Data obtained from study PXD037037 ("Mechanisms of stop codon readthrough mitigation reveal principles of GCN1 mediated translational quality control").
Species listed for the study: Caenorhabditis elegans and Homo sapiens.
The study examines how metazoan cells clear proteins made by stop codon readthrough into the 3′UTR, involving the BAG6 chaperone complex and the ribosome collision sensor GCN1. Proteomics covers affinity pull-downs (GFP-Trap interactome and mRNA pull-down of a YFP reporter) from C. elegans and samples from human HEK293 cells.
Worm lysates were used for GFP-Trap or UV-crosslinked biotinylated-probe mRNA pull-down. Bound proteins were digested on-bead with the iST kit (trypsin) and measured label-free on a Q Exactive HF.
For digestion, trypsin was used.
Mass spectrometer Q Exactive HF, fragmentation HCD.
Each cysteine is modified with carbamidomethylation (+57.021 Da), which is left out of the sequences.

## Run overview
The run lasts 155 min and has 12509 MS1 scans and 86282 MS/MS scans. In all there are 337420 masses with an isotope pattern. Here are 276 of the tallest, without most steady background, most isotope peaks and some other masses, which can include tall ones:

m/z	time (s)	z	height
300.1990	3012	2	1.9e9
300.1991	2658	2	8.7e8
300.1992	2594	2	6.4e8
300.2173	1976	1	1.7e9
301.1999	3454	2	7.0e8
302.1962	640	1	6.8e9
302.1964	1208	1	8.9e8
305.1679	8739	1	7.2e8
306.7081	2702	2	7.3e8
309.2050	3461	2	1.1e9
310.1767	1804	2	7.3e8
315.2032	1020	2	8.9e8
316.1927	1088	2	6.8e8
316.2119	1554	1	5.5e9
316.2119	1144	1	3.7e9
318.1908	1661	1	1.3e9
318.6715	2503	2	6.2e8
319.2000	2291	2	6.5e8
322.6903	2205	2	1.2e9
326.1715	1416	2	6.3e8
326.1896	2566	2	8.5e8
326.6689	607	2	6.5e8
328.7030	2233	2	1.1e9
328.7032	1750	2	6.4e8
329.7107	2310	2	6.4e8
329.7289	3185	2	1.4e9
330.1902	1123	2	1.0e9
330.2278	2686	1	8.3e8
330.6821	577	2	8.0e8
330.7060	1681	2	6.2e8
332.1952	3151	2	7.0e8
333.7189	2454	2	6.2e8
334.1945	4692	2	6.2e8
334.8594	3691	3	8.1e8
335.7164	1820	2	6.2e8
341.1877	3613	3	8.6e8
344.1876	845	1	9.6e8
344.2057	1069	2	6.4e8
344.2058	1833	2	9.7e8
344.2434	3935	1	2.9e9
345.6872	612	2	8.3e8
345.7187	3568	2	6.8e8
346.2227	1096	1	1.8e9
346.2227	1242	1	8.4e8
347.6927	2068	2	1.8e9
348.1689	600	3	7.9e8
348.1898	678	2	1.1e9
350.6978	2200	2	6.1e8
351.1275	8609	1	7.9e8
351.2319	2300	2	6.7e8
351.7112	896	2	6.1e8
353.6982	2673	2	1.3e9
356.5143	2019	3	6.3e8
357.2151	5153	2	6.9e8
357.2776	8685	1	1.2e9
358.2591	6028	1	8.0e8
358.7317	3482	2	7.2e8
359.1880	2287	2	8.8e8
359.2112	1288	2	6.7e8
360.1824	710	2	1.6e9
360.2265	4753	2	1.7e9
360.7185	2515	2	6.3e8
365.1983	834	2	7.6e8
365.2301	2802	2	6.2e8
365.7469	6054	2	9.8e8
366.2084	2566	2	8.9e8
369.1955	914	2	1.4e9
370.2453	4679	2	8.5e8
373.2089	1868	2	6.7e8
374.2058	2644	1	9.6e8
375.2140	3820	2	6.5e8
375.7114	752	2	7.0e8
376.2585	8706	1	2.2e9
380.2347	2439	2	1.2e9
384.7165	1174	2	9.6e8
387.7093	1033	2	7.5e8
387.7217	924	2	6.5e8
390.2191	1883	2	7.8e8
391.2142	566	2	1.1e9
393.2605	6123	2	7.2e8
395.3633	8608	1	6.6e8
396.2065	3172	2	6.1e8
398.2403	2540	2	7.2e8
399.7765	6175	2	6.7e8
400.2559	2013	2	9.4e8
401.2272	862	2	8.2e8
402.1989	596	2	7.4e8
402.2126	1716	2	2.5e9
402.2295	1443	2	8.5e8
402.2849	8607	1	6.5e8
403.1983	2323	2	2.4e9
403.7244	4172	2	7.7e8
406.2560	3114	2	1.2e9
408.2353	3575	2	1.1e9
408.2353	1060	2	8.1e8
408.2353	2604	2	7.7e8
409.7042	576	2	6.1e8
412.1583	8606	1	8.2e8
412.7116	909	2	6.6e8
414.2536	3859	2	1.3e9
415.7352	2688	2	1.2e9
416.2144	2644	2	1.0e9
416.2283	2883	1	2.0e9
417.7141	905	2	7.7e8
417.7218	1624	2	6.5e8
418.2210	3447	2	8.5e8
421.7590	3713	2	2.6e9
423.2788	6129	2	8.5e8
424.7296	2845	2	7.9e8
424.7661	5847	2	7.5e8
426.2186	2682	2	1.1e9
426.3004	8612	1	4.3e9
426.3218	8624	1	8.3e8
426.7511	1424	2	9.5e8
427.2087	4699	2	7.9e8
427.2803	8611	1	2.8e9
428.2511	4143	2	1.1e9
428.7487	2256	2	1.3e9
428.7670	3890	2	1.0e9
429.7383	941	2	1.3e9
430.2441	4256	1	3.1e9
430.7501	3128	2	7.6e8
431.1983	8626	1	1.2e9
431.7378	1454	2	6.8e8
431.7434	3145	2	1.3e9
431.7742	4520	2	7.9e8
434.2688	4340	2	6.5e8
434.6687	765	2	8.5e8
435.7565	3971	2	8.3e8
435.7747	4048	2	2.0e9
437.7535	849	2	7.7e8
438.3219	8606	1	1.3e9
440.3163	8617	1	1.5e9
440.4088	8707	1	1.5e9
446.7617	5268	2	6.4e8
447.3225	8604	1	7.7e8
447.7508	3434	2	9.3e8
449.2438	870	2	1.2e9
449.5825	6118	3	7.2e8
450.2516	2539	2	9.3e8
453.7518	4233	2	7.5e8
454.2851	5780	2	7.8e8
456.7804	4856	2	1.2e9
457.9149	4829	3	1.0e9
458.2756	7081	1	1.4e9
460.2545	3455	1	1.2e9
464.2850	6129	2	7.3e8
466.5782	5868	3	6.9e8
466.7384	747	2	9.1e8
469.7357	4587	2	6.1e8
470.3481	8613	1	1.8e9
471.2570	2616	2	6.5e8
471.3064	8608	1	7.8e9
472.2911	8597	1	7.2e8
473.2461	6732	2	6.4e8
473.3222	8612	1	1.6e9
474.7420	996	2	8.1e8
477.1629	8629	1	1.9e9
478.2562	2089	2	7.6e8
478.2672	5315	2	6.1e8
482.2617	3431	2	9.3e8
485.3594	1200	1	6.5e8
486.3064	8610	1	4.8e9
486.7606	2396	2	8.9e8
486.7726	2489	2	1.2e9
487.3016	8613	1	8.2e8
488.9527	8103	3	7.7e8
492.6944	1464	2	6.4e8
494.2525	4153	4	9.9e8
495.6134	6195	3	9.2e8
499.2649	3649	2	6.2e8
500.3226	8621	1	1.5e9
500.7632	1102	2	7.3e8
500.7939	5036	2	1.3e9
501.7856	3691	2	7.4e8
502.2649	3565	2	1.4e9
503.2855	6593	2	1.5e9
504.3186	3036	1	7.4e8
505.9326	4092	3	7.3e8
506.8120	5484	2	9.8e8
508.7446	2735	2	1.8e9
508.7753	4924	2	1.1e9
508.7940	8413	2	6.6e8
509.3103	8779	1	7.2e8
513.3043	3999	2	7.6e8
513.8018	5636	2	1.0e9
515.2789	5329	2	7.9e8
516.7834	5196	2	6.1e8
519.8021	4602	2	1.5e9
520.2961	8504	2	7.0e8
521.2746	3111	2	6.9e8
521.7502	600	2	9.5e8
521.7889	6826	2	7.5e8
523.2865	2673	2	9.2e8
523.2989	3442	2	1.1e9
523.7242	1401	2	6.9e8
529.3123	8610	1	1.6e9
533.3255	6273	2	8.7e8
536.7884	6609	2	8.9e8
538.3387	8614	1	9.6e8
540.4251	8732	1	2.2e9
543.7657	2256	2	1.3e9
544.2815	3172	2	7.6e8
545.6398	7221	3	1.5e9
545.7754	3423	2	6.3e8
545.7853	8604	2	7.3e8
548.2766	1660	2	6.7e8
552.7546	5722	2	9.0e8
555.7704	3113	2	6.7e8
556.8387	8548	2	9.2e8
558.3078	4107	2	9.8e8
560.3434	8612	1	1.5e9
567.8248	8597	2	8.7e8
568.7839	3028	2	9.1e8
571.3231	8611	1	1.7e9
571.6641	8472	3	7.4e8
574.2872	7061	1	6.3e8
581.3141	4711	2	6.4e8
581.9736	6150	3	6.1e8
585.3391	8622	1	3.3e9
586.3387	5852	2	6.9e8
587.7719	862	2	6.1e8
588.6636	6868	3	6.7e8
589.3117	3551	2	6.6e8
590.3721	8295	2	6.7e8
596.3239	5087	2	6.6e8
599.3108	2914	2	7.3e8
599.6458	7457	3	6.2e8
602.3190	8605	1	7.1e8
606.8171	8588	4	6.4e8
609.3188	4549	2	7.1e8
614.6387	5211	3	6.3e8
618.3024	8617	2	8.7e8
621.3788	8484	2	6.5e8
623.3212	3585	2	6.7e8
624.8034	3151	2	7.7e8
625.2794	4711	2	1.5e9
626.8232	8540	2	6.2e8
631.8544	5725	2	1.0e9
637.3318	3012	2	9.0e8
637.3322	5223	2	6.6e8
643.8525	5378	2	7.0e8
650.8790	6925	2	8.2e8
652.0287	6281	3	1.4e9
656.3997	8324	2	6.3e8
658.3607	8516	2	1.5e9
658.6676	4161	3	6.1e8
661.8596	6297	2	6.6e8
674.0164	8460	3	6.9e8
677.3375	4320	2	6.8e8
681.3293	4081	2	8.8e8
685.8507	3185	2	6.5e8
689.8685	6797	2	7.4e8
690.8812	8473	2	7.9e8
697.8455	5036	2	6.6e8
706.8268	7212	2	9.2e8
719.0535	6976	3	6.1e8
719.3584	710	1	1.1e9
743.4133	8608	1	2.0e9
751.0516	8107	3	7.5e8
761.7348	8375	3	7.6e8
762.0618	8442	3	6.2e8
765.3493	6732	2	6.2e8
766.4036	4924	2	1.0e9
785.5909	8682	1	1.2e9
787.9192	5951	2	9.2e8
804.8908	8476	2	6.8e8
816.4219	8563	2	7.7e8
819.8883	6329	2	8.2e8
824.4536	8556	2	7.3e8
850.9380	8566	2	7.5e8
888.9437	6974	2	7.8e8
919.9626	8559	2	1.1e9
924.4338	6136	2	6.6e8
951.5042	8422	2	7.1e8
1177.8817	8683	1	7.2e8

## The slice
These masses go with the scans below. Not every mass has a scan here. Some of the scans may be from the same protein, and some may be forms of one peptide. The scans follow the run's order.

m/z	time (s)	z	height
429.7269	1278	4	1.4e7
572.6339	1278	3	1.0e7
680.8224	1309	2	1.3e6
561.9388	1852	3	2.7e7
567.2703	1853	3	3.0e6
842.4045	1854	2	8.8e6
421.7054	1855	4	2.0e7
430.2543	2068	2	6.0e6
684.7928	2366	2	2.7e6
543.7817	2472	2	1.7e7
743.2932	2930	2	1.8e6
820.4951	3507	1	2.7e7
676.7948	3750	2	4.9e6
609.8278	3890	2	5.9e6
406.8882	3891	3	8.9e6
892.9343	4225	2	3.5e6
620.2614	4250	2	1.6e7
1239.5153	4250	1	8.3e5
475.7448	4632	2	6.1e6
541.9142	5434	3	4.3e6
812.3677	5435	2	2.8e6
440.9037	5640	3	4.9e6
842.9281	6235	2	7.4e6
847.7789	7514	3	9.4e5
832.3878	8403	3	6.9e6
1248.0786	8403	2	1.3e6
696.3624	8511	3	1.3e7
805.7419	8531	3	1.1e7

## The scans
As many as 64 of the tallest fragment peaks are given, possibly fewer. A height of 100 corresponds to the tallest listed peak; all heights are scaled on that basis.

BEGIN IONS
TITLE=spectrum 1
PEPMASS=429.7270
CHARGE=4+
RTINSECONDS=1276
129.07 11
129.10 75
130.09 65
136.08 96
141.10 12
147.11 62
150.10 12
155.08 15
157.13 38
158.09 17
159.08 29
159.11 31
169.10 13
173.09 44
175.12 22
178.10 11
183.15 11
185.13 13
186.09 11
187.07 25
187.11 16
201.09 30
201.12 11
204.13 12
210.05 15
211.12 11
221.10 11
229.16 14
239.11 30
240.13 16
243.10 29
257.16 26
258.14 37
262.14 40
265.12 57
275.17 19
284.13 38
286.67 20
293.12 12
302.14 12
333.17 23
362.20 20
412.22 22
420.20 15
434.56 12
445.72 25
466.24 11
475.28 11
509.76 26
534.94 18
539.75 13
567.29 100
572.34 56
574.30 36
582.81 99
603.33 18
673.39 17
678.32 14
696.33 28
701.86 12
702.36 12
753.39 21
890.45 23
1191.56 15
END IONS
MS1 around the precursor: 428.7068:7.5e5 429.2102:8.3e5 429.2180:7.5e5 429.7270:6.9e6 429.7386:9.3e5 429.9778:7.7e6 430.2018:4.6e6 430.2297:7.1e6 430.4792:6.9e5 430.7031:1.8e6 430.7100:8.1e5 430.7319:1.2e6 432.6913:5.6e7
Top candidate: LAETHPDRAEAIHQK - 99%
Source protein: Spectrin alpha chain (spc-1, G4S034)
Marked peaks: y1+ at 147.11, y2+ at 275.17, y3+ at 412.22, y10++ at 582.81, y11+++ at 434.56, y12++ at 701.86, y14+++ at 534.94, b2+ at 185.13, b11+ at 1191.56, y1-H2O+ at 129.10, y1-NH3+ at 130.09, y2-H2O+ at 257.16, y2-NH3+ at 258.14, y10-NH3++ at 574.30, a2+ at 157.13, int(AET-H2O) at 284.13, int(AET) at 302.14, y12++ isotope at 702.36

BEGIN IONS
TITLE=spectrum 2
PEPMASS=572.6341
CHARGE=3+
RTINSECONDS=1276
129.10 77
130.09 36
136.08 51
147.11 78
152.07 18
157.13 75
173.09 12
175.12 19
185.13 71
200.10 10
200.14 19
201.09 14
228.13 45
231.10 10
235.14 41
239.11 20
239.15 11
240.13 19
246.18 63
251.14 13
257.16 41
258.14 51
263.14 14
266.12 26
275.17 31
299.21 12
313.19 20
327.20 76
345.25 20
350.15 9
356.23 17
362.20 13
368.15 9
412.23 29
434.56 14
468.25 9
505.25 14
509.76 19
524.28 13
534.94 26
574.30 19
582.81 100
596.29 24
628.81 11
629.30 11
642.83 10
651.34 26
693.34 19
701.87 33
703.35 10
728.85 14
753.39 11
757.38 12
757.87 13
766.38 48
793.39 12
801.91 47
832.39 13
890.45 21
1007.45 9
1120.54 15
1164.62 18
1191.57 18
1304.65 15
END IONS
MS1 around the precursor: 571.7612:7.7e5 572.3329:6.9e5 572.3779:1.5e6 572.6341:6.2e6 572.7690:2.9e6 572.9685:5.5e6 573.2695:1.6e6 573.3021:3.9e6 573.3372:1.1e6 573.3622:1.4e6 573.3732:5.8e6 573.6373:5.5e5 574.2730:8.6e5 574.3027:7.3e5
Same neutral mass as scan 1, in a different charge state and at about the same time. The peaks in common include scan 1's b2+, b11+, y1+, y2+, y3+, y10++, y12++ and y14+++.
Top candidate: LAETHPDRAEAIHQK - 99%
Source protein: Spectrin alpha chain (spc-1, G4S034)
Marked peaks: y1+ at 147.11, y2+ at 275.17, y3+ at 412.23, y10+ at 1164.62, y10++ at 582.81, y11++ at 651.34, y12++ at 701.87, y13++ at 766.38, y14++ at 801.91, y14+++ at 534.94, b2+ at 185.13, b10+ at 1120.54, b11+ at 1191.57, b11++ at 596.29, b12+ at 1304.65, y1-H2O+ at 129.10, y1-NH3+ at 130.09, y2-H2O+ at 257.16, y2-NH3+ at 258.14, y10-NH3++ at 574.30, y11-NH3++ at 642.83, y12-NH3++ at 693.34, y13-H2O++ at 757.38, y13-NH3++ at 757.87, y14-NH3++ at 793.39, a2+ at 157.13, int(AE-CO) at 173.09, int(AE) at 201.09, int(ET) at 231.10, int(TH) at 239.11, int(HQ) at 266.12, int(HPD) at 350.15, int(ETH) at 368.15

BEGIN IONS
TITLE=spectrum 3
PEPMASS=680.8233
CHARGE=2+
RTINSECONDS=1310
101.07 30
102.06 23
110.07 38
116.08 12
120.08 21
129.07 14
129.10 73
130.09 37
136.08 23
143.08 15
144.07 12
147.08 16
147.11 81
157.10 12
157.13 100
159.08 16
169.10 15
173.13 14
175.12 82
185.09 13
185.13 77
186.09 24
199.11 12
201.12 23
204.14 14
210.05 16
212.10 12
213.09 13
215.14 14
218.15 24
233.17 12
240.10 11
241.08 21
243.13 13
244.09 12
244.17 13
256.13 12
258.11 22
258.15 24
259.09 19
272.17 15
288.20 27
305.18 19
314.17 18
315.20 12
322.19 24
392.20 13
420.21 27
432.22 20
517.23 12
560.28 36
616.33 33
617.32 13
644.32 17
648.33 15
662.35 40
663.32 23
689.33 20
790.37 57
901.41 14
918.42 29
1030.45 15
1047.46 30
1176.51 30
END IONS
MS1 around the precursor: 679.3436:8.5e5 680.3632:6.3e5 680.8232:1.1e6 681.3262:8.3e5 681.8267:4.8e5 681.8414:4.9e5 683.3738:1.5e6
Top candidate: ALEEQTEQREQ - 99%
Source protein: Spectrin alpha chain (spc-1, G4S034)
Marked peaks: y1+ at 147.08, y3+ at 432.22, y4+ at 560.28, y5+ at 689.33, y6+ at 790.37, y7+ at 918.42, y8+ at 1047.46, y9+ at 1176.51, b2+ at 185.13, b3+ at 314.17, y1-H2O+ at 129.07, y2-H2O+ at 258.11, y2-NH3+ at 259.09, y7-NH3+ at 901.41, y8-NH3+ at 1030.45, a2+ at 157.13, immonium Q at 101.07, immonium E at 102.06

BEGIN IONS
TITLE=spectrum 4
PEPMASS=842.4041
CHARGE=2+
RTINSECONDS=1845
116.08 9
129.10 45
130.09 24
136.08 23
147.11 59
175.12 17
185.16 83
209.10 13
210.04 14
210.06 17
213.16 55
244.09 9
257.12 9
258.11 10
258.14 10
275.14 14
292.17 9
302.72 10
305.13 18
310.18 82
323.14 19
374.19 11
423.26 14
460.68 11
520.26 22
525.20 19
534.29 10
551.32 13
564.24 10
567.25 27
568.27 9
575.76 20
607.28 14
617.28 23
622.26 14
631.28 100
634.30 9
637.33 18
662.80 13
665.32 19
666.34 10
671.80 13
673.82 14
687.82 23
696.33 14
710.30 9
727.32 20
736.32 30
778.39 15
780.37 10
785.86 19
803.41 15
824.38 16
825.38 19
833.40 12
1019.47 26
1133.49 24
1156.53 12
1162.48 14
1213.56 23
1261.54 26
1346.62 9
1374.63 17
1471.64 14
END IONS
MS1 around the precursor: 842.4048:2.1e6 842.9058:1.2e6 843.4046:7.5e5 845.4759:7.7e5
Top candidate: LVEEGHSEHDQIYK - 99%
Source protein: Spectrin alpha chain (spc-1, G4S034)
Marked peaks: y1+ at 147.11, y2+ at 310.18, y3+ at 423.26, y4+ at 551.32, y5+ at 666.34, y6+ at 803.41, y8+ at 1019.47, y9+ at 1156.53, y10+ at 1213.56, y10++ at 607.28, y11++ at 671.80, y12+ at 1471.64, y12++ at 736.32, y13++ at 785.86, b2+ at 213.16, b6+ at 665.32, b10+ at 1133.49, b10++ at 567.25, b11+ at 1261.54, b11++ at 631.28, b12+ at 1374.63, b12++ at 687.82, y1-H2O+ at 129.10, y1-NH3+ at 130.09, y2-H2O+ at 292.17, y4-NH3+ at 534.29, y11-H2O++ at 662.80, y12-H2O++ at 727.32, b11-H2O++ at 622.26, a2+ at 185.16, a6+ at 637.33, precursor-H2O++ at 833.40, int(DQ) at 244.09, immonium Y at 136.08

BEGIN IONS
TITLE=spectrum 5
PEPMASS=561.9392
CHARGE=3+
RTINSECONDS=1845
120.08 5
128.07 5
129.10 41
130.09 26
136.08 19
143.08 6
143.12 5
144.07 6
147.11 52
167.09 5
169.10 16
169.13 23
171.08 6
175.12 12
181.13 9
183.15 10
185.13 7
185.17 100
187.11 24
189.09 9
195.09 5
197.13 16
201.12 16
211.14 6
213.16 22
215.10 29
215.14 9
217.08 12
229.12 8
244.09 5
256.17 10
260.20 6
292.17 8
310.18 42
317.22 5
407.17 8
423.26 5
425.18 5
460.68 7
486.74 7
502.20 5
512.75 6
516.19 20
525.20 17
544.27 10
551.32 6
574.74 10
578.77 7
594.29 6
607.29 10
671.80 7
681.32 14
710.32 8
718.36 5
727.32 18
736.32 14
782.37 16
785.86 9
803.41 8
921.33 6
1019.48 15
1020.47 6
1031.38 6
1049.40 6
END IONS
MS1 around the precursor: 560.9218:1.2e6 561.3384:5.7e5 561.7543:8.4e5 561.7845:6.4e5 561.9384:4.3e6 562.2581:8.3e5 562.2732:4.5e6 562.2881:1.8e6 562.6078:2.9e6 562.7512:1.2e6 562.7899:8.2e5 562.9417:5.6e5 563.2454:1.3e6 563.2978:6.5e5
The same neutral mass as scan 4, in a different charge state and at about the same time. The peaks in common include that scan's y3+, y4+, y6+, y8+, y10++, y11++, y12++ and y13++.
Top candidate: LVEEGHSEHDQIYK - 99%
Source protein: Spectrin alpha chain (spc-1, G4S034)
Marked peaks: y1+ at 147.11, y2+ at 310.18, y3+ at 423.26, y4+ at 551.32, y6+ at 803.41, y8+ at 1019.48, y9++ at 578.77, y10++ at 607.29, y11++ at 671.80, y12++ at 736.32, y13++ at 785.86, b2+ at 213.16, y1-H2O+ at 129.10, y1-NH3+ at 130.09, y2-H2O+ at 292.17, y12-H2O++ at 727.32, a2+ at 185.17, int(GH-CO) at 167.09, int(SE-CO) at 189.09, int(GH) at 195.09, int(VE-CO) at 201.12, int(SE) at 217.08, int(VE) at 229.12, int(DQ) at 244.09, immonium Y at 136.08

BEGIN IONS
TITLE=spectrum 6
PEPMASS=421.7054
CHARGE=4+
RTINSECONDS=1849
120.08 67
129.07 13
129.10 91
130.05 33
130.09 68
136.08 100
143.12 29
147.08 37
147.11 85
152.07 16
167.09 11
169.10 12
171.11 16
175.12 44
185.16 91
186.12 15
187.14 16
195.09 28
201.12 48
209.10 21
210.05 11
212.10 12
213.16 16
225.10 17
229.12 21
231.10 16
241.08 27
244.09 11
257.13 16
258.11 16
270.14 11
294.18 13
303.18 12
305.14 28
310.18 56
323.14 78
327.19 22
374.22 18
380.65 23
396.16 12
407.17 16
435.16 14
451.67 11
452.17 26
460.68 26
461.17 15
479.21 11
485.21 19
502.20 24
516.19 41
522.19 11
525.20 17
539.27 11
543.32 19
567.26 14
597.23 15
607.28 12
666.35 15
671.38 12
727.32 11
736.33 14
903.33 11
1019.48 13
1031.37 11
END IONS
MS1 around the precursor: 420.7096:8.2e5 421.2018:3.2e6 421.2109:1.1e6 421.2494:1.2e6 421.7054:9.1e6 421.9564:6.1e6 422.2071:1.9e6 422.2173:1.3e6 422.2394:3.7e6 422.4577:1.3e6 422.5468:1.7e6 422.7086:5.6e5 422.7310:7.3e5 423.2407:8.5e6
The same neutral mass as scan 4, in a different charge state and at about the same time. Shared peaks include that scan's b2+, y1+, y2+, y5+, y8+, y10++ and y12++.
Top candidate: LVEEGHSEHDQIYK - 90%
Source protein: Spectrin alpha chain (spc-1, G4S034)
Marked peaks: y1+ at 147.11, y2+ at 310.18, y5+ at 666.35, y8+ at 1019.48, y10++ at 607.28, y12++ at 736.33, b2+ at 213.16, y1-H2O+ at 129.10, y1-NH3+ at 130.09, y2-NH3++ at 147.08, y12-H2O++ at 727.32, a2+ at 185.16, immonium Y at 136.08

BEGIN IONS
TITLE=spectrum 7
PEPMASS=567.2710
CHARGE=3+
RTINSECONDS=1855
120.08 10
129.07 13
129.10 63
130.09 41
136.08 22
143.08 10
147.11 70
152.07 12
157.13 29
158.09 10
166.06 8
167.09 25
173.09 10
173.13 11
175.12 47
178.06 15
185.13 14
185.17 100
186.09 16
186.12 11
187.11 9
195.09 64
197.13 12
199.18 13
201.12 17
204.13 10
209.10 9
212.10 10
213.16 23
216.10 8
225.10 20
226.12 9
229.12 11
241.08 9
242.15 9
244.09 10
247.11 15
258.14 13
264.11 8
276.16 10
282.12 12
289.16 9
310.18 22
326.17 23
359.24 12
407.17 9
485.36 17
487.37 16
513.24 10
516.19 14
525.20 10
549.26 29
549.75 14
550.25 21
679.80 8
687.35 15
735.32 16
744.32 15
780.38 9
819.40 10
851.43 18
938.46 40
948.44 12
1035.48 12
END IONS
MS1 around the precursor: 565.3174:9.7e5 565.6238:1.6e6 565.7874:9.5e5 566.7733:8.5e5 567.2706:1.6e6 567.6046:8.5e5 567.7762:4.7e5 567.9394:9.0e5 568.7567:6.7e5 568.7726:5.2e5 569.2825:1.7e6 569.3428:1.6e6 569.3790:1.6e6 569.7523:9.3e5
Against scan 5, this peptide measures about 16.00 Da heavier. Recurring here: scan 5's b2+, y1+ and y2+. Shifted by that mass, divided by the ion's charge: that scan's y6+ to 819.40, y8+ to 1035.48, y11++ to 679.80, y12++ to 744.32.
Top candidate: LVEEGHSEH[+15.9949]DQIYK - 70%
Source protein: Spectrin alpha chain (spc-1, G4S034), if the peptide is right
Marked peaks: y1+ at 147.11, y2+ at 310.18, y6+ at 819.40, y7+ at 948.44, y8+ at 1035.48, y11++ at 679.80, y12++ at 744.32, b2+ at 213.16, y1-H2O+ at 129.10, y1-NH3+ at 130.09, y12-H2O++ at 735.32, a2+ at 185.17, int(GHS-H2O) at 264.11, int(GHS) at 282.12, immonium Y at 136.08

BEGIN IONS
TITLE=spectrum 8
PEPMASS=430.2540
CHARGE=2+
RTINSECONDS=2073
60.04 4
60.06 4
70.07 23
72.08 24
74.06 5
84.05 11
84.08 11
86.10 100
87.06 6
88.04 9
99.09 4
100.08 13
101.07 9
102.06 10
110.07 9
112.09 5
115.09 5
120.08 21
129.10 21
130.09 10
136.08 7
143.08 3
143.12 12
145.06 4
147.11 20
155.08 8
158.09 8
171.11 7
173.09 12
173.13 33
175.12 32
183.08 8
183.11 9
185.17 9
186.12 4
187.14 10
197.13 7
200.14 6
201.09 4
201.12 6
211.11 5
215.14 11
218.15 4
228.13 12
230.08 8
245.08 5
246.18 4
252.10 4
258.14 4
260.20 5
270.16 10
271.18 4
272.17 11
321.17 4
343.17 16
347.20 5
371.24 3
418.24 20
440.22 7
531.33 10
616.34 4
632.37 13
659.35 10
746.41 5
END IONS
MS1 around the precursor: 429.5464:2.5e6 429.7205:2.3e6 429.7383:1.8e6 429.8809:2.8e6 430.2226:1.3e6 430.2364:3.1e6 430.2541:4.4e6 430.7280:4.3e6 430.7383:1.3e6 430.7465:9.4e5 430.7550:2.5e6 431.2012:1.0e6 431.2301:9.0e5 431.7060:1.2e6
Top candidate: LNTLAATR - 99%
Source protein: Spectrin alpha chain (spc-1, G4S034)
Marked peaks: y1+ at 175.12, y3+ at 347.20, y4+ at 418.24, y5+ at 531.33, y6+ at 632.37, y7+ at 746.41, b2+ at 228.13, y1-NH3+ at 158.09, b2-NH3+ at 211.11, a2+ at 200.14, immonium T at 74.06, immonium L/I at 86.10, immonium N at 87.06, immonium R-NH3 at 112.09

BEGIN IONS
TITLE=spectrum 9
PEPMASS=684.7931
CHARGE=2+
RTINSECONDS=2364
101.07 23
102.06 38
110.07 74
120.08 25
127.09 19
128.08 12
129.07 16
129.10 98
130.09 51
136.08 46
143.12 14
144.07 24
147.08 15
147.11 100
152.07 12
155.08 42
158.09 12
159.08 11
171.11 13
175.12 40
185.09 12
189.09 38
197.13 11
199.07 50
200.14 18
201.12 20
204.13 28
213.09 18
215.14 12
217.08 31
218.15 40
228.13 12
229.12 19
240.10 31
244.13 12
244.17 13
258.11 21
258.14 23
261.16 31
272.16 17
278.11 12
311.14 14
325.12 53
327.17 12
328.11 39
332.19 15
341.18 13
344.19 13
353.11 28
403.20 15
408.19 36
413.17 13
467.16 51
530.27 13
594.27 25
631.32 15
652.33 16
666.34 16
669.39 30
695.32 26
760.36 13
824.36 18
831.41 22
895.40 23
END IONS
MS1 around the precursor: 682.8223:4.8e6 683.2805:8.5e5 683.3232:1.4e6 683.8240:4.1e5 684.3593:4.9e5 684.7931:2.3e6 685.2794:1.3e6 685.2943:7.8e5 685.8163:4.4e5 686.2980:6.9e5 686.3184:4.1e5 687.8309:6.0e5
Top candidate: DTEQAETWM[+15.9949]NK - 99%
Source protein: Spectrin alpha chain (spc-1, G4S034)
Marked peaks: y1+ at 147.11, y2+ at 261.16, y3+ at 408.19, y4+ at 594.27, y5+ at 695.32, y6+ at 824.36, y7+ at 895.40, b2+ at 217.08, y1-H2O+ at 129.10, y1-NH3+ at 130.09, y2-NH3+ at 244.13, y3-CH4SO+ at 344.19, y4-CH4SO+ at 530.27, y5-CH4SO+ at 631.32, y6-CH4SO+ at 760.36, b2-H2O+ at 199.07, b3-H2O+ at 328.11, a2+ at 189.09, immonium Q at 101.07, immonium E at 102.06

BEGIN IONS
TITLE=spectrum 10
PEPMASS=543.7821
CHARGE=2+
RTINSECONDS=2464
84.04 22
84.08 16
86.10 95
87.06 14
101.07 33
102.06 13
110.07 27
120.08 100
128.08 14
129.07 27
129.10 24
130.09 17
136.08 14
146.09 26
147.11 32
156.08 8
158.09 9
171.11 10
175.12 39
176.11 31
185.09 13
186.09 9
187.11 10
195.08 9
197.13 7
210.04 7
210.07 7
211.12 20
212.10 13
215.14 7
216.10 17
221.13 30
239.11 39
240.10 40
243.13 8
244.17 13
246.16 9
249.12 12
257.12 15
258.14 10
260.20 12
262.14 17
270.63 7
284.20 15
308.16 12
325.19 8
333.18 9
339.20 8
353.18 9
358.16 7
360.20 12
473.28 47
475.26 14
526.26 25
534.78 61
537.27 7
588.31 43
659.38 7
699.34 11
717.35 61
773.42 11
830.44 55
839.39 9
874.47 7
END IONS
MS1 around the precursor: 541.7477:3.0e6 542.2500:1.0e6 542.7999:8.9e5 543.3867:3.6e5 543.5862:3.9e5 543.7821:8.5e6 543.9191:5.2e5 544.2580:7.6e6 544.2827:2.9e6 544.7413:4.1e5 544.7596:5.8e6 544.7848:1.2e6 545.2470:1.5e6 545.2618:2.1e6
Top candidate: QQIEDLNAR - 99%
Source protein: Spectrin alpha chain (spc-1, G4S034)
Marked peaks: y1+ at 175.12, y2+ at 246.16, y3+ at 360.20, y4+ at 473.28, y5+ at 588.31, y6+ at 717.35, y7+ at 830.44, b2+ at 257.12, y1-NH3+ at 158.09, y6-H2O+ at 699.34, b2-H2O+ at 239.11, b2-NH3+ at 240.10, b3-NH3+ at 353.18, a1+ at 101.07, precursor-H2O++ at 534.78, int(IE-CO) at 215.14, int(IE) at 243.13, int(IED) at 358.16, immonium E-H2O at 84.04, immonium L/I at 86.10, immonium N at 87.06, immonium E at 102.06

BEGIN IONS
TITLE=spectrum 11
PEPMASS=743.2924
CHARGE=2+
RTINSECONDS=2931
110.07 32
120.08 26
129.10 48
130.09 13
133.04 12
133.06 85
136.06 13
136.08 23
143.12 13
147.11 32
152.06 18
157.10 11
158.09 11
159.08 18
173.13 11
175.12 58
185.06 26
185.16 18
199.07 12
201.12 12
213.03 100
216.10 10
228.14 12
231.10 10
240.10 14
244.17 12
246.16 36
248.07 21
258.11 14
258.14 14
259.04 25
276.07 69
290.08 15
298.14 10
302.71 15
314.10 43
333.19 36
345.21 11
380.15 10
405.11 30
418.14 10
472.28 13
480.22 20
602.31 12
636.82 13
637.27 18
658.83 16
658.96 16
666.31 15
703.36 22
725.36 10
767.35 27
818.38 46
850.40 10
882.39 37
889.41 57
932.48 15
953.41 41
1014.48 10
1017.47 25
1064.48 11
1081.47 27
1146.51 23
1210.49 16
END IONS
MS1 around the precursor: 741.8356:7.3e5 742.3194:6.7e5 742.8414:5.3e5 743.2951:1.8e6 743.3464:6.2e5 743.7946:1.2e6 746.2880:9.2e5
Top candidate: DCEQADTWM[+15.9949]SAR - 99%
Source protein: Spectrin alpha chain (spc-1, G4S034)
Marked peaks: y1+ at 175.12, y2+ at 246.16, y3+ at 333.19, y4+ at 480.22, y5+ at 666.31, y6+ at 767.35, y7+ at 882.39, y8+ at 953.41, y9+ at 1081.47, b2+ at 276.07, b3+ at 405.11, y1-NH3+ at 158.09, y7-CH4SO+ at 818.38, y8-CH4SO+ at 889.41, y9-CH4SO+ at 1017.47, a2+ at 248.07, int(CEQ) at 418.14, immonium C(cam) at 133.04

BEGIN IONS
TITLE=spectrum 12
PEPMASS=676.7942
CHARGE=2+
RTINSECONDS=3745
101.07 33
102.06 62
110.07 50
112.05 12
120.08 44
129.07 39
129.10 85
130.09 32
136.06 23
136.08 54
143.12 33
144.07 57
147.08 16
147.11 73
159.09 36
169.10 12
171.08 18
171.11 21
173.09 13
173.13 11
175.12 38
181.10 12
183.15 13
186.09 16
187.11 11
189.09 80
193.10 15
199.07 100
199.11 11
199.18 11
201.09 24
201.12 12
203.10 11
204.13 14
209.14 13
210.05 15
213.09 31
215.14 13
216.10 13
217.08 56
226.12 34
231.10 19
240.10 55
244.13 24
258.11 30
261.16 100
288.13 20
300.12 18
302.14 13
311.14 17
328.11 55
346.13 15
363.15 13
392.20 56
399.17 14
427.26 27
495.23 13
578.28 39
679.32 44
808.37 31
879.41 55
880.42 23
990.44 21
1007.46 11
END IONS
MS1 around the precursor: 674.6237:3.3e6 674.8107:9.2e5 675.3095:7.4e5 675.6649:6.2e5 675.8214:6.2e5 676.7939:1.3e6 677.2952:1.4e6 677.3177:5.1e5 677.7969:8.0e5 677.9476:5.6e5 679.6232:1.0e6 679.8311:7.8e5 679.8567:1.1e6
Relative to scan 9, this peptide measures about 16.00 Da lighter. The peaks in common include scan 9's b2+, y1+ and y2+. Moved by the same mass: scan 9's y3+ to 392.20, y4+ to 578.28, y5+ to 679.32, y6+ to 808.37, y7+ to 879.41.
Top candidate: DTEQAETWMNK - 99%
Source protein: Spectrin alpha chain (spc-1, G4S034)
Marked peaks: y1+ at 147.11, y2+ at 261.16, y3+ at 392.20, y4+ at 578.28, y5+ at 679.32, y6+ at 808.37, y7+ at 879.41, y8+ at 1007.46, b2+ at 217.08, b3+ at 346.13, y1-H2O+ at 129.10, y1-NH3+ at 130.09, y2-NH3+ at 244.13, y8-NH3+ at 990.44, y8-H2O++ at 495.23, b2-H2O+ at 199.07, b3-H2O+ at 328.11, a2+ at 189.09, int(AE-CO) at 173.09, int(AE) at 201.09, int(TE-CO) at 203.10, int(TE-H2O) at 213.09, int(TE) at 231.10, int(EQ-H2O) at 240.10, int(EQ) at 258.11, int(TW) at 288.13, int(AET) at 302.14, immonium Q at 101.07, immonium E at 102.06, immonium W at 159.09

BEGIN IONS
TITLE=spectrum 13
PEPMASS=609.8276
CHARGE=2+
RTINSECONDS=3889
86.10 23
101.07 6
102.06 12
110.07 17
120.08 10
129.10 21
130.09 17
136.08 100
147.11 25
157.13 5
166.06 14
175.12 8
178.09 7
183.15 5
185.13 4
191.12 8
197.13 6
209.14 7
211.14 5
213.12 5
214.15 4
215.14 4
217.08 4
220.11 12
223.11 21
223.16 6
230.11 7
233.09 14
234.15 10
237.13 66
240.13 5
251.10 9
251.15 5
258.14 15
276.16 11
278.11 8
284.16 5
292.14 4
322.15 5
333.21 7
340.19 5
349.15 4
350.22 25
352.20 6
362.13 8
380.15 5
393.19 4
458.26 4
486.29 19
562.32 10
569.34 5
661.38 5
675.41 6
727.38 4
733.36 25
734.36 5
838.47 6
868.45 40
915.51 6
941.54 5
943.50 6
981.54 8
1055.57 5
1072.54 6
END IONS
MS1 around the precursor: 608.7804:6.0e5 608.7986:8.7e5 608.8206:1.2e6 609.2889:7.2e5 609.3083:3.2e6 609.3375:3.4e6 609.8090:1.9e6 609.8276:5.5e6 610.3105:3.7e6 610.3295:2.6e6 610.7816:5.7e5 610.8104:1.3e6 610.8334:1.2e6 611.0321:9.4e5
Top candidate: YNALRDPLEK - 99%
Source protein: Spectrin alpha chain (spc-1, G4S034)
Marked peaks: y1+ at 147.11, y2+ at 276.16, y4+ at 486.29, y8+ at 941.54, b2+ at 278.11, b3+ at 349.15, b6+ at 733.36, b8+ at 943.50, b9+ at 1072.54, y1-H2O+ at 129.10, y1-NH3+ at 130.09, y2-H2O+ at 258.14, a8+ at 915.51, int(PLE) at 340.19, immonium L/I at 86.10, immonium E at 102.06, immonium Y at 136.08
Looks chimeric with: YSEYLTQVSK, charge 2, m/z 609.31; its peaks: y2+ at 234.15, b2+ at 251.10, y3+ at 333.21, b3+ at 380.15, y5+ at 562.32, y6+ at 675.41, y7+ at 838.47

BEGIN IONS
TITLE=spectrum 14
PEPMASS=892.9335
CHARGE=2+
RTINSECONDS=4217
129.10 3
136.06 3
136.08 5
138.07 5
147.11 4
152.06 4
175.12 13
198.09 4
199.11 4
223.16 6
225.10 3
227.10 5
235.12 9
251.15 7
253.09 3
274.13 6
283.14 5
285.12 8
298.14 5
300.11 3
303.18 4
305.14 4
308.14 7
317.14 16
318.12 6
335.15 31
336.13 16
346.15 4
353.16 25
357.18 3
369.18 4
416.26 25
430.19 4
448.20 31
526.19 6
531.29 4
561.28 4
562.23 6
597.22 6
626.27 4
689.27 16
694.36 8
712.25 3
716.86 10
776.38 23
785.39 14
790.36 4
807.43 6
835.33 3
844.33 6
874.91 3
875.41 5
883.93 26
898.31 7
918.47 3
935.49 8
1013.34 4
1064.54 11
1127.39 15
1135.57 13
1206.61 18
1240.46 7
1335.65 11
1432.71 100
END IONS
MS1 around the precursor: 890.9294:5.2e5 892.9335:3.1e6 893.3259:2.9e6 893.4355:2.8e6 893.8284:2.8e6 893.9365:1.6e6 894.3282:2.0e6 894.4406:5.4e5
Top candidate: QSHPEAAEQIYDLQR - 99%
Source protein: Spectrin alpha chain (spc-1, G4S034)
Marked peaks: y1+ at 175.12, y2+ at 303.18, y3+ at 416.26, y4+ at 531.29, y5+ at 694.36, y6+ at 807.43, y7+ at 935.49, y8+ at 1064.54, y9+ at 1135.57, y10+ at 1206.61, y11+ at 1335.65, y12+ at 1432.71, y12++ at 716.86, y13++ at 785.39, b3+ at 353.16, y7-NH3+ at 918.47, y13-H2O++ at 776.38, b2-H2O+ at 198.09, b3-H2O+ at 335.15, b3-NH3+ at 336.13, b5-NH3+ at 562.23, precursor-H2O++ at 883.93, int(PE-CO) at 199.11, int(SH) at 225.10, int(PE) at 227.10, int(HP) at 235.12, int(PEA) at 298.14, int(PEAA) at 369.18, int(PEAAEQ) at 626.27, immonium Y at 136.08

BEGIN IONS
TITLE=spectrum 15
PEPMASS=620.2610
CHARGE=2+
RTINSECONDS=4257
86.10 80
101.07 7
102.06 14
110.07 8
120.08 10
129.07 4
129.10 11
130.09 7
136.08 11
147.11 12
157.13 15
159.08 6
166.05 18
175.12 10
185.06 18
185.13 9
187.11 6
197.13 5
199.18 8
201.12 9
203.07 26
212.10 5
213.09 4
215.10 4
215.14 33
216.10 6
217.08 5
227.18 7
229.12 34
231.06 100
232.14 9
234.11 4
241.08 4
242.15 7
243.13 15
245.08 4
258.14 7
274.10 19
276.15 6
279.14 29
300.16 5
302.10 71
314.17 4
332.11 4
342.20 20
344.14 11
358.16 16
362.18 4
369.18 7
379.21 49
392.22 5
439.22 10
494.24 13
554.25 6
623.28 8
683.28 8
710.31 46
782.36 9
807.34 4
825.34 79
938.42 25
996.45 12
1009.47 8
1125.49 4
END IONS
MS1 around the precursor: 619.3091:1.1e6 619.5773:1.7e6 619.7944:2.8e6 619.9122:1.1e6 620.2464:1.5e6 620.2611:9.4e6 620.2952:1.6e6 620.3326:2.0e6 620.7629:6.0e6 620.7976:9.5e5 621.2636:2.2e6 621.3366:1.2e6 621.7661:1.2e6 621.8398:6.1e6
Top candidate: DDALDSEDFGR - 99%
Source protein: Spectrin alpha chain (spc-1, G4S034)
Marked peaks: y1+ at 175.12, y2+ at 232.14, y3+ at 379.21, y4+ at 494.24, y5+ at 623.28, y6+ at 710.31, y7+ at 825.34, y8+ at 938.42, y9+ at 1009.47, b2+ at 231.06, b3+ at 302.10, y3-NH3+ at 362.18, y7-H2O+ at 807.34, a2+ at 203.07, a3+ at 274.10, int(AL-CO) at 157.13, int(AL) at 185.13, int(LD-CO) at 201.12, int(SE) at 217.08, int(LD) at 229.12, int(ED) at 245.08, int(DAL) at 300.16, int(DSE) at 332.11, immonium L/I at 86.10, immonium E at 102.06, immonium F at 120.08

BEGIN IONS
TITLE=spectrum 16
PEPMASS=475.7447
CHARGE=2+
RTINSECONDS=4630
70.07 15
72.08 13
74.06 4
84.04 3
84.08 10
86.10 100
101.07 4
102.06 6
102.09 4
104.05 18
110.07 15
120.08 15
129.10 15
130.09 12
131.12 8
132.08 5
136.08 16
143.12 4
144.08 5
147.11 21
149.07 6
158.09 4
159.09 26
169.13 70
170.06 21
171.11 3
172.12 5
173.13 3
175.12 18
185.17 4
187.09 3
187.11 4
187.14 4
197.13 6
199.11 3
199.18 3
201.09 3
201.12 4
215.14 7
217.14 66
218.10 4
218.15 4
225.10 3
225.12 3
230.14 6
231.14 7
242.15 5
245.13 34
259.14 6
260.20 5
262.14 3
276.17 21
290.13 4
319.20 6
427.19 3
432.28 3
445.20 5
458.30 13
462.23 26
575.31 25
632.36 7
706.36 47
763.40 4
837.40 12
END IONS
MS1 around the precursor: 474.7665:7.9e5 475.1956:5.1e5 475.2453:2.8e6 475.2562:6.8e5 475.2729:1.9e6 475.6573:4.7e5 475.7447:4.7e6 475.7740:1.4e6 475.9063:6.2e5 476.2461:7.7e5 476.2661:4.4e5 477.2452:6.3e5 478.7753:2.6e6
Top candidate: LMMLGETR - 99%
Source protein: Spectrin alpha chain (spc-1, G4S034)
Marked peaks: y1+ at 175.12, y2+ at 276.17, y4+ at 462.23, y5+ at 575.31, y6+ at 706.36, y7+ at 837.40, b2+ at 245.13, y1-NH3+ at 158.09, y2-NH3+ at 259.14, y4-NH3+ at 445.20, a2+ at 217.14, int(LG-CO) at 143.12, int(LG) at 171.11, immonium T at 74.06, immonium E-H2O at 84.04, immonium L/I at 86.10, immonium E at 102.06, immonium M at 104.05

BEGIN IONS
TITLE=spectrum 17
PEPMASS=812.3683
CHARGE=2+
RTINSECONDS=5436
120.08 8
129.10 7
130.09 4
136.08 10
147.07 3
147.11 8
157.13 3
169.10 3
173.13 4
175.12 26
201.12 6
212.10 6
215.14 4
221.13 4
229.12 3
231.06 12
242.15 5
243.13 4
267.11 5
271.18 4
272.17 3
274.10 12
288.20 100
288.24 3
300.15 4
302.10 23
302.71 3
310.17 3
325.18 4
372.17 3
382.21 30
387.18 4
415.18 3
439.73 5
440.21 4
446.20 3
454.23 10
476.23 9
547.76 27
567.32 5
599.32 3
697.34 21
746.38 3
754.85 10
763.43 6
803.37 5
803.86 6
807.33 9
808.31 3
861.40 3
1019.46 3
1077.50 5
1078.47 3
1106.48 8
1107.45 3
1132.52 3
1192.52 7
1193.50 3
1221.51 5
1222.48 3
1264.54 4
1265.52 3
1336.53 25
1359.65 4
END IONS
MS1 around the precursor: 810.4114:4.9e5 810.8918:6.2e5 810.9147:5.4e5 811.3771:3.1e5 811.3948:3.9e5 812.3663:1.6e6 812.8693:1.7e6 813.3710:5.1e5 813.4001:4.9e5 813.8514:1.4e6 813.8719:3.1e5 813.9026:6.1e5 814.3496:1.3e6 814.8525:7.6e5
Relative to scan 15, this peptide measures about 384.21 Da heavier. The peaks in common include that scan's b2+, b3+ and y1+. Shifted by that mass: scan 15's y3+ to 763.43 (y6+ here).
Top candidate: DDALDSEDFGRDLR - 99%
Source protein: Spectrin alpha chain (spc-1, G4S034)
Marked peaks: y1+ at 175.12, y2+ at 288.20, y6+ at 763.43, y7++ at 439.73, y9++ at 547.76, y12++ at 697.34, y13++ at 754.85, b2+ at 231.06, b3+ at 302.10, b4+ at 415.18, b11+ at 1221.51, b12+ at 1336.53, y2-NH3+ at 271.18, y9-NH3+ at 1077.50, y10-NH3+ at 1192.52, a3+ at 274.10, a11+ at 1193.50, precursor-H2O++ at 803.37, precursor-NH3++ at 803.86, int(LD-CO) at 201.12, int(LD) at 229.12, int(DFGR) at 476.23, immonium F at 120.08

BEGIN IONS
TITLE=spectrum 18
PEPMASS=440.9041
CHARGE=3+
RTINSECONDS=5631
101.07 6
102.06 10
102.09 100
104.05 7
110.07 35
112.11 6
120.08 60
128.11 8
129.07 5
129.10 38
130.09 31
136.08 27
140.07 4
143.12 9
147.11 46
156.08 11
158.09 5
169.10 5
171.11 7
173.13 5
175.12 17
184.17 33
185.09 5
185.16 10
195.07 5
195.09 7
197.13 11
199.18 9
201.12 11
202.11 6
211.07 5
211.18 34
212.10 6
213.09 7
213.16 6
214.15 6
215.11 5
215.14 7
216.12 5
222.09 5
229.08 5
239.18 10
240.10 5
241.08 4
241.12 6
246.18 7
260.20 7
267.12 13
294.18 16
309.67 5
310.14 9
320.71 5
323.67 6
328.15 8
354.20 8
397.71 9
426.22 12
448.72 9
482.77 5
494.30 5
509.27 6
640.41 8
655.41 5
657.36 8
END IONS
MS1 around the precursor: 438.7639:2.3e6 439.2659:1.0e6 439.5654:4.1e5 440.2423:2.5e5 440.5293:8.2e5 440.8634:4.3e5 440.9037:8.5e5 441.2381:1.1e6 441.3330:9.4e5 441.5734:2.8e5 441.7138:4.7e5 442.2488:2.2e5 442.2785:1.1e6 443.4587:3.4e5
Top candidate: QEVLGHYSIFK - 99%
Source protein: Spectrin alpha chain (spc-1, G4S034)
Marked peaks: y1+ at 147.11, y2+ at 294.18, y4+ at 494.30, y5+ at 657.36, y6++ at 397.71, y7++ at 426.22, y8++ at 482.77, y1-H2O+ at 129.10, y1-NH3+ at 130.09, b2-H2O+ at 240.10, b2-NH3+ at 241.08, b5-H2O+ at 509.27, b6-H2O++ at 323.67, b8-H2O++ at 448.72, a1+ at 101.07, immonium E at 102.06, immonium H at 110.07, immonium F at 120.08, immonium Y at 136.08

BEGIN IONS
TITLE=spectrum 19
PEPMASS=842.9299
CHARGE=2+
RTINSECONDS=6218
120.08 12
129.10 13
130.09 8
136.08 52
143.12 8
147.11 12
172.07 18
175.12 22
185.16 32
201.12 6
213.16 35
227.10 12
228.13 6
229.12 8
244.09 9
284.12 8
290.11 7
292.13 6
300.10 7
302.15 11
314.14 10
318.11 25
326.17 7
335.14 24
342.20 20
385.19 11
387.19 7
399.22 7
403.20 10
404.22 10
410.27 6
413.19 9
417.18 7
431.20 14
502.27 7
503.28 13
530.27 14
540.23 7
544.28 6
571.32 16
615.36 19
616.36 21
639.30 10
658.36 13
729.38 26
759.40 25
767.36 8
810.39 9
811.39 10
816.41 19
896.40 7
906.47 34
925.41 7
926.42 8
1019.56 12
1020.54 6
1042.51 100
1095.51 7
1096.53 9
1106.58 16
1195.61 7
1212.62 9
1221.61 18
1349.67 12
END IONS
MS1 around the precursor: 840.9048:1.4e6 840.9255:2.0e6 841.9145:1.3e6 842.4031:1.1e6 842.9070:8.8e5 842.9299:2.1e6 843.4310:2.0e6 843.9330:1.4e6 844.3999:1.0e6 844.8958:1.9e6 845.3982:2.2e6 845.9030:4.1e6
Top candidate: LVEMGIPESPEVQEK - 99%
Source protein: Spectrin alpha chain (spc-1, G4S034)
Marked peaks: y1+ at 147.11, y3+ at 404.22, y4+ at 503.28, y6+ at 729.38, y7+ at 816.41, y9+ at 1042.51, y11+ at 1212.62, b2+ at 213.16, b3+ at 342.20, b5+ at 530.27, y1-H2O+ at 129.10, y1-NH3+ at 130.09, y3-NH3+ at 387.19, a2+ at 185.16, a5+ at 502.27, int(EMG-H2O) at 300.10, int(MGI) at 302.15, int(PES) at 314.14, int(EMG) at 318.11, int(PEV) at 326.17, int(VEMG) at 417.18, int(EMGI) at 431.20, int(PESPE) at 540.23, int(PESPEV) at 639.30

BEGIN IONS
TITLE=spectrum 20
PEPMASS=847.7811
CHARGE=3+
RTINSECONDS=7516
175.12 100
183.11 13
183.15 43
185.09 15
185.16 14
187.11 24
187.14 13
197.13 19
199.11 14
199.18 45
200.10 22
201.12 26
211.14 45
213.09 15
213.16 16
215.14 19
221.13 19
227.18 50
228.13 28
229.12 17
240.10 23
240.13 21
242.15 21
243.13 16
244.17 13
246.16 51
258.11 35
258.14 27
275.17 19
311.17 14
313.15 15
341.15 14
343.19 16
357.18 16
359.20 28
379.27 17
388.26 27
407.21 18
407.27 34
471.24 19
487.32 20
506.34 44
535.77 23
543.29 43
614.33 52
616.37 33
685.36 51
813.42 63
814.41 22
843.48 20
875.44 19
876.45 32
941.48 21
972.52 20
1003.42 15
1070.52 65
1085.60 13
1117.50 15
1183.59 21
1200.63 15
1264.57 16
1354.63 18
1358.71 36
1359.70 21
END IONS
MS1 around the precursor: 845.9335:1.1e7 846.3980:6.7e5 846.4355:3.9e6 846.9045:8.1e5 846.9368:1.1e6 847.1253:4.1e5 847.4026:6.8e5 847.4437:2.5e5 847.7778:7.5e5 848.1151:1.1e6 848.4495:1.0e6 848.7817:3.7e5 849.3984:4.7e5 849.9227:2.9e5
Top candidate: SREAVAAQQEIGTDLEQVEVLQK - 99%
Source protein: Spectrin alpha chain (spc-1, G4S034)
Marked peaks: y2+ at 275.17, y3+ at 388.26, y4+ at 487.32, y4++ at 244.17, y5+ at 616.37, y7+ at 843.48, y8+ at 972.52, y9+ at 1085.60, y10+ at 1200.63, y12+ at 1358.71, b5+ at 543.29, b6+ at 614.33, b7+ at 685.36, b7++ at 343.19, b8+ at 813.42, b8++ at 407.21, b9+ at 941.48, b9++ at 471.24, b10+ at 1070.52, b10++ at 535.77, b11+ at 1183.59, y2-NH3+ at 258.14, int(AVA) at 242.15, int(EQV) at 357.18

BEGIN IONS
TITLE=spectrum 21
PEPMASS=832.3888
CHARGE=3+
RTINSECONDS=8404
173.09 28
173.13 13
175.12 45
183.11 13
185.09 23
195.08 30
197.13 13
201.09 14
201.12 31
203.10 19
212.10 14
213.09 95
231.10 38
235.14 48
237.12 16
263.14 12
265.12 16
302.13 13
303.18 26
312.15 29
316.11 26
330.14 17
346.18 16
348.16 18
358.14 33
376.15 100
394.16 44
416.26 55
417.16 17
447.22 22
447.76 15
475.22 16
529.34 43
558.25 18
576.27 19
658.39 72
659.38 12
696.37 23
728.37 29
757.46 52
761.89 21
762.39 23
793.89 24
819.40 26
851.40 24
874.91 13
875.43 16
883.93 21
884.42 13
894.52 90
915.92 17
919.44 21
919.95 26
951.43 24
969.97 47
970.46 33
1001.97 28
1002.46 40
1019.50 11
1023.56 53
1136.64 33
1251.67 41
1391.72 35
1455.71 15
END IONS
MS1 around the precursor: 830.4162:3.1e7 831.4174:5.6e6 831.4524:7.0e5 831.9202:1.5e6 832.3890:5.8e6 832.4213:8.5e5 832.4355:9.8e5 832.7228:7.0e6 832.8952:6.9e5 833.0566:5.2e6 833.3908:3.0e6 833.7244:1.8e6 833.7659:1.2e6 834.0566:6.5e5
Top candidate: ETYVTAEDMGM[+15.9949]DLEHVEILQR - 95%
Source protein: Spectrin alpha chain (spc-1, G4S034)
Marked peaks: y1+ at 175.12, y2+ at 303.18, y3+ at 416.26, y4+ at 529.34, y5+ at 658.39, y6+ at 757.46, y7+ at 894.52, y7++ at 447.76, y8+ at 1023.56, y9+ at 1136.64, y10+ at 1251.67, y12+ at 1455.71, y12++ at 728.37, y13++ at 793.89, y14++ at 851.40, y15++ at 915.92, y16++ at 951.43, y17++ at 1001.97, b2+ at 231.10, b3+ at 394.16, y12-CH4SO+ at 1391.72, y12-CH4SO++ at 696.37, y13-CH4SO++ at 761.89, y14-CH4SO++ at 819.40, y16-CH4SO++ at 919.44, y17-CH4SO++ at 969.97, b2-H2O+ at 213.09, b3-H2O+ at 376.15, b4-H2O+ at 475.22, b5-H2O+ at 576.27, a2+ at 203.10, int(TA) at 173.09, int(VT-CO) at 173.13, int(VT-H2O) at 183.11, int(AE) at 201.09, int(VT) at 201.12, int(YV-CO) at 235.14, int(TY-CO) at 237.12, int(YV) at 263.14, int(TY) at 265.12, int(TAE) at 302.13, int(AED) at 316.11, int(TAED) at 417.16, y13-CH4SO++ isotope at 762.39, y17++ isotope at 1002.46

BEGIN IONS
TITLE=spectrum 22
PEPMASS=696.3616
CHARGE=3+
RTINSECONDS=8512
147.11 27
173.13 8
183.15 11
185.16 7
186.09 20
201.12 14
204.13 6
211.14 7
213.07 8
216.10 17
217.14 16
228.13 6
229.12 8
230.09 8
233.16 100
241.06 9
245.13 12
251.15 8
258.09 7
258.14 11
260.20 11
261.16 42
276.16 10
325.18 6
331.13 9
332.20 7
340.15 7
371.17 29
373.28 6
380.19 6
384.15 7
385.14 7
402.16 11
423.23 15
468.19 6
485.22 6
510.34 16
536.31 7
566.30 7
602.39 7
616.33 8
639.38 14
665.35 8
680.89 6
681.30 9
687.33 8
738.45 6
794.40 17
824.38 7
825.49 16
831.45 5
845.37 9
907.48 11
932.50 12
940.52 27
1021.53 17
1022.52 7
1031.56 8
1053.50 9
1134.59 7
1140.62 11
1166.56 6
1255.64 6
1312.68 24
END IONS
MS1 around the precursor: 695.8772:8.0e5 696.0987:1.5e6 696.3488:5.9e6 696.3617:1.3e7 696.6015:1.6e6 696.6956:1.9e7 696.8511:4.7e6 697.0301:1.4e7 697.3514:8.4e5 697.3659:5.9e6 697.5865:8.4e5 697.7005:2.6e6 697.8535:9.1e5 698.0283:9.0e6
Top candidate: FLANTDLGDSLDSVEHLIK - 99%
Source protein: Spectrin alpha chain (spc-1, G4S034)
Marked peaks: y1+ at 147.11, y2+ at 260.20, y3+ at 373.28, y4+ at 510.34, y5+ at 639.38, y6+ at 738.45, y7+ at 825.49, y8+ at 940.52, y10+ at 1140.62, y11+ at 1255.64, y12+ at 1312.68, b2+ at 261.16, b3+ at 332.20, a2+ at 233.16, int(NTD) at 331.13, int(EHL) at 380.19, int(ANTD) at 402.16

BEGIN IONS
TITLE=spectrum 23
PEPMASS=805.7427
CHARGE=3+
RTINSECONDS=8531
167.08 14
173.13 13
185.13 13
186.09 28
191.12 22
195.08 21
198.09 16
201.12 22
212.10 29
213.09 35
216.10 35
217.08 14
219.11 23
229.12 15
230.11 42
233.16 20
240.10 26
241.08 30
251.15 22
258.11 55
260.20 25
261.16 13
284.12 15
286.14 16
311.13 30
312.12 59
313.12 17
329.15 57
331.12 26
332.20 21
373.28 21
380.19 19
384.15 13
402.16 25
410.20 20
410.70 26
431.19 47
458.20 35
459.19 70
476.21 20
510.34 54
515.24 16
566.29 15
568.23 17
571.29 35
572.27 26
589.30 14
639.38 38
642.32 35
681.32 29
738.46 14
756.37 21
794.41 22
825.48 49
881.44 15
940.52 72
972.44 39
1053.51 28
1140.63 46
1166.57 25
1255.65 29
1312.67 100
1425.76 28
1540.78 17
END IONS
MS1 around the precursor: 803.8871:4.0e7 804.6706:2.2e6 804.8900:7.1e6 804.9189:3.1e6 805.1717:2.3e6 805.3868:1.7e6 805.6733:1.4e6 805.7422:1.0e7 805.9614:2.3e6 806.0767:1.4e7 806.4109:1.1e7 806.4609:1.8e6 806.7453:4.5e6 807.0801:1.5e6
Against scan 22, this peptide measures about 328.14 Da heavier. Shared peaks include that scan's y3+, y4+, y5+, y6+, y7+, y10+, y11+ and y12+. Shifted by that mass: that scan's b2+ to 589.30 (b5+ here).
Top candidate: QEAFLANTDLGDSLDSVEHLIK - 99%
Source protein: Spectrin alpha chain (spc-1, G4S034)
Marked peaks: y2+ at 260.20, y3+ at 373.28, y4+ at 510.34, y5+ at 639.38, y6+ at 738.46, y7+ at 825.48, y10+ at 1140.63, y11+ at 1255.65, y12+ at 1312.67, y13+ at 1425.76, y14+ at 1540.78, b2+ at 258.11, b3+ at 329.15, b4+ at 476.21, b5+ at 589.30, b2-H2O+ at 240.10, b2-NH3+ at 241.08, b3-H2O+ at 311.13, b3-NH3+ at 312.12, b4-H2O+ at 458.20, b4-NH3+ at 459.19, b5-H2O+ at 571.29, b5-NH3+ at 572.27, b6-H2O+ at 642.32, b7-H2O+ at 756.37, b9-H2O+ at 972.44, a2+ at 230.11, int(SL-CO) at 173.13, int(LA) at 185.13, int(AN) at 186.09, int(AF-CO) at 191.12, int(NT-H2O) at 198.09, int(SL) at 201.12, int(NT) at 216.10, int(TD) at 217.08, int(AF) at 219.11, int(DL) at 229.12, int(FL-CO) at 233.16, int(HL) at 251.15, int(FL) at 261.16, int(DLG) at 286.14, int(NTD-H2O) at 313.12, int(NTD) at 331.12, int(AFL) at 332.20, int(EHL) at 380.19, int(ANTD) at 402.16

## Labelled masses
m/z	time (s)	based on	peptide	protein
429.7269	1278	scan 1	LAETHPDRAEAIHQK	spc-1
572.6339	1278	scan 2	LAETHPDRAEAIHQK	spc-1
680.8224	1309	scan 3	ALEEQTEQREQ	spc-1
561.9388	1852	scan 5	LVEEGHSEHDQIYK	spc-1
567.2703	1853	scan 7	LVEEGHSEH[+15.9949]DQIYK (uncertain)	spc-1, if the peptide is right
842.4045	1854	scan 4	LVEEGHSEHDQIYK	spc-1
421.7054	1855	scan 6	LVEEGHSEHDQIYK	spc-1
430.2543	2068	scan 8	LNTLAATR	spc-1
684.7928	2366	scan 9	DTEQAETWM[+15.9949]NK	spc-1
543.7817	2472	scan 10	QQIEDLNAR	spc-1
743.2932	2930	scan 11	DCEQADTWM[+15.9949]SAR	spc-1
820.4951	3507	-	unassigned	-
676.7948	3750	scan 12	DTEQAETWMNK	spc-1
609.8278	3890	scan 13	YNALRDPLEK	spc-1
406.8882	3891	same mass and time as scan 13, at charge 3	YNALRDPLEK	spc-1
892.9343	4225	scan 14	QSHPEAAEQIYDLQR	spc-1
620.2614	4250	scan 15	DDALDSEDFGR	spc-1
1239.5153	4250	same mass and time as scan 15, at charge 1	DDALDSEDFGR	spc-1
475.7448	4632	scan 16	LMMLGETR	spc-1
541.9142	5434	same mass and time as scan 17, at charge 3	DDALDSEDFGRDLR	spc-1
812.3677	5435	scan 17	DDALDSEDFGRDLR	spc-1
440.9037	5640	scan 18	QEVLGHYSIFK	spc-1
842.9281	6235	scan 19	LVEMGIPESPEVQEK	spc-1
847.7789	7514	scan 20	SREAVAAQQEIGTDLEQVEVLQK	spc-1
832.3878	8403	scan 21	ETYVTAEDMGM[+15.9949]DLEHVEILQR	spc-1
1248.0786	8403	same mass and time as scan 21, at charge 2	ETYVTAEDMGM[+15.9949]DLEHVEILQR	spc-1
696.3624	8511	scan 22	FLANTDLGDSLDSVEHLIK	spc-1
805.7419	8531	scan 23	QEAFLANTDLGDSLDSVEHLIK	spc-1

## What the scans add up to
- Scans 1, 2, 3, 4, 5, 6, 8, 9, 10, 11, 12, 13, 14, 15, 16, 17, 18, 19, 20, 21, 22 and 23: 18 peptides of Spectrin alpha chain (spc-1, G4S034). These scans cover residues 37-47, 186-206, 232-245, 257-264, 338-352, 444-458, 492-524, 783-792, 1070-1077, 1103-1125, 1165-1173, 1176-1186, 1212-1225, 1260-1274 and 1412-1423 of its 2427 residues. Scan 7 may belong here too.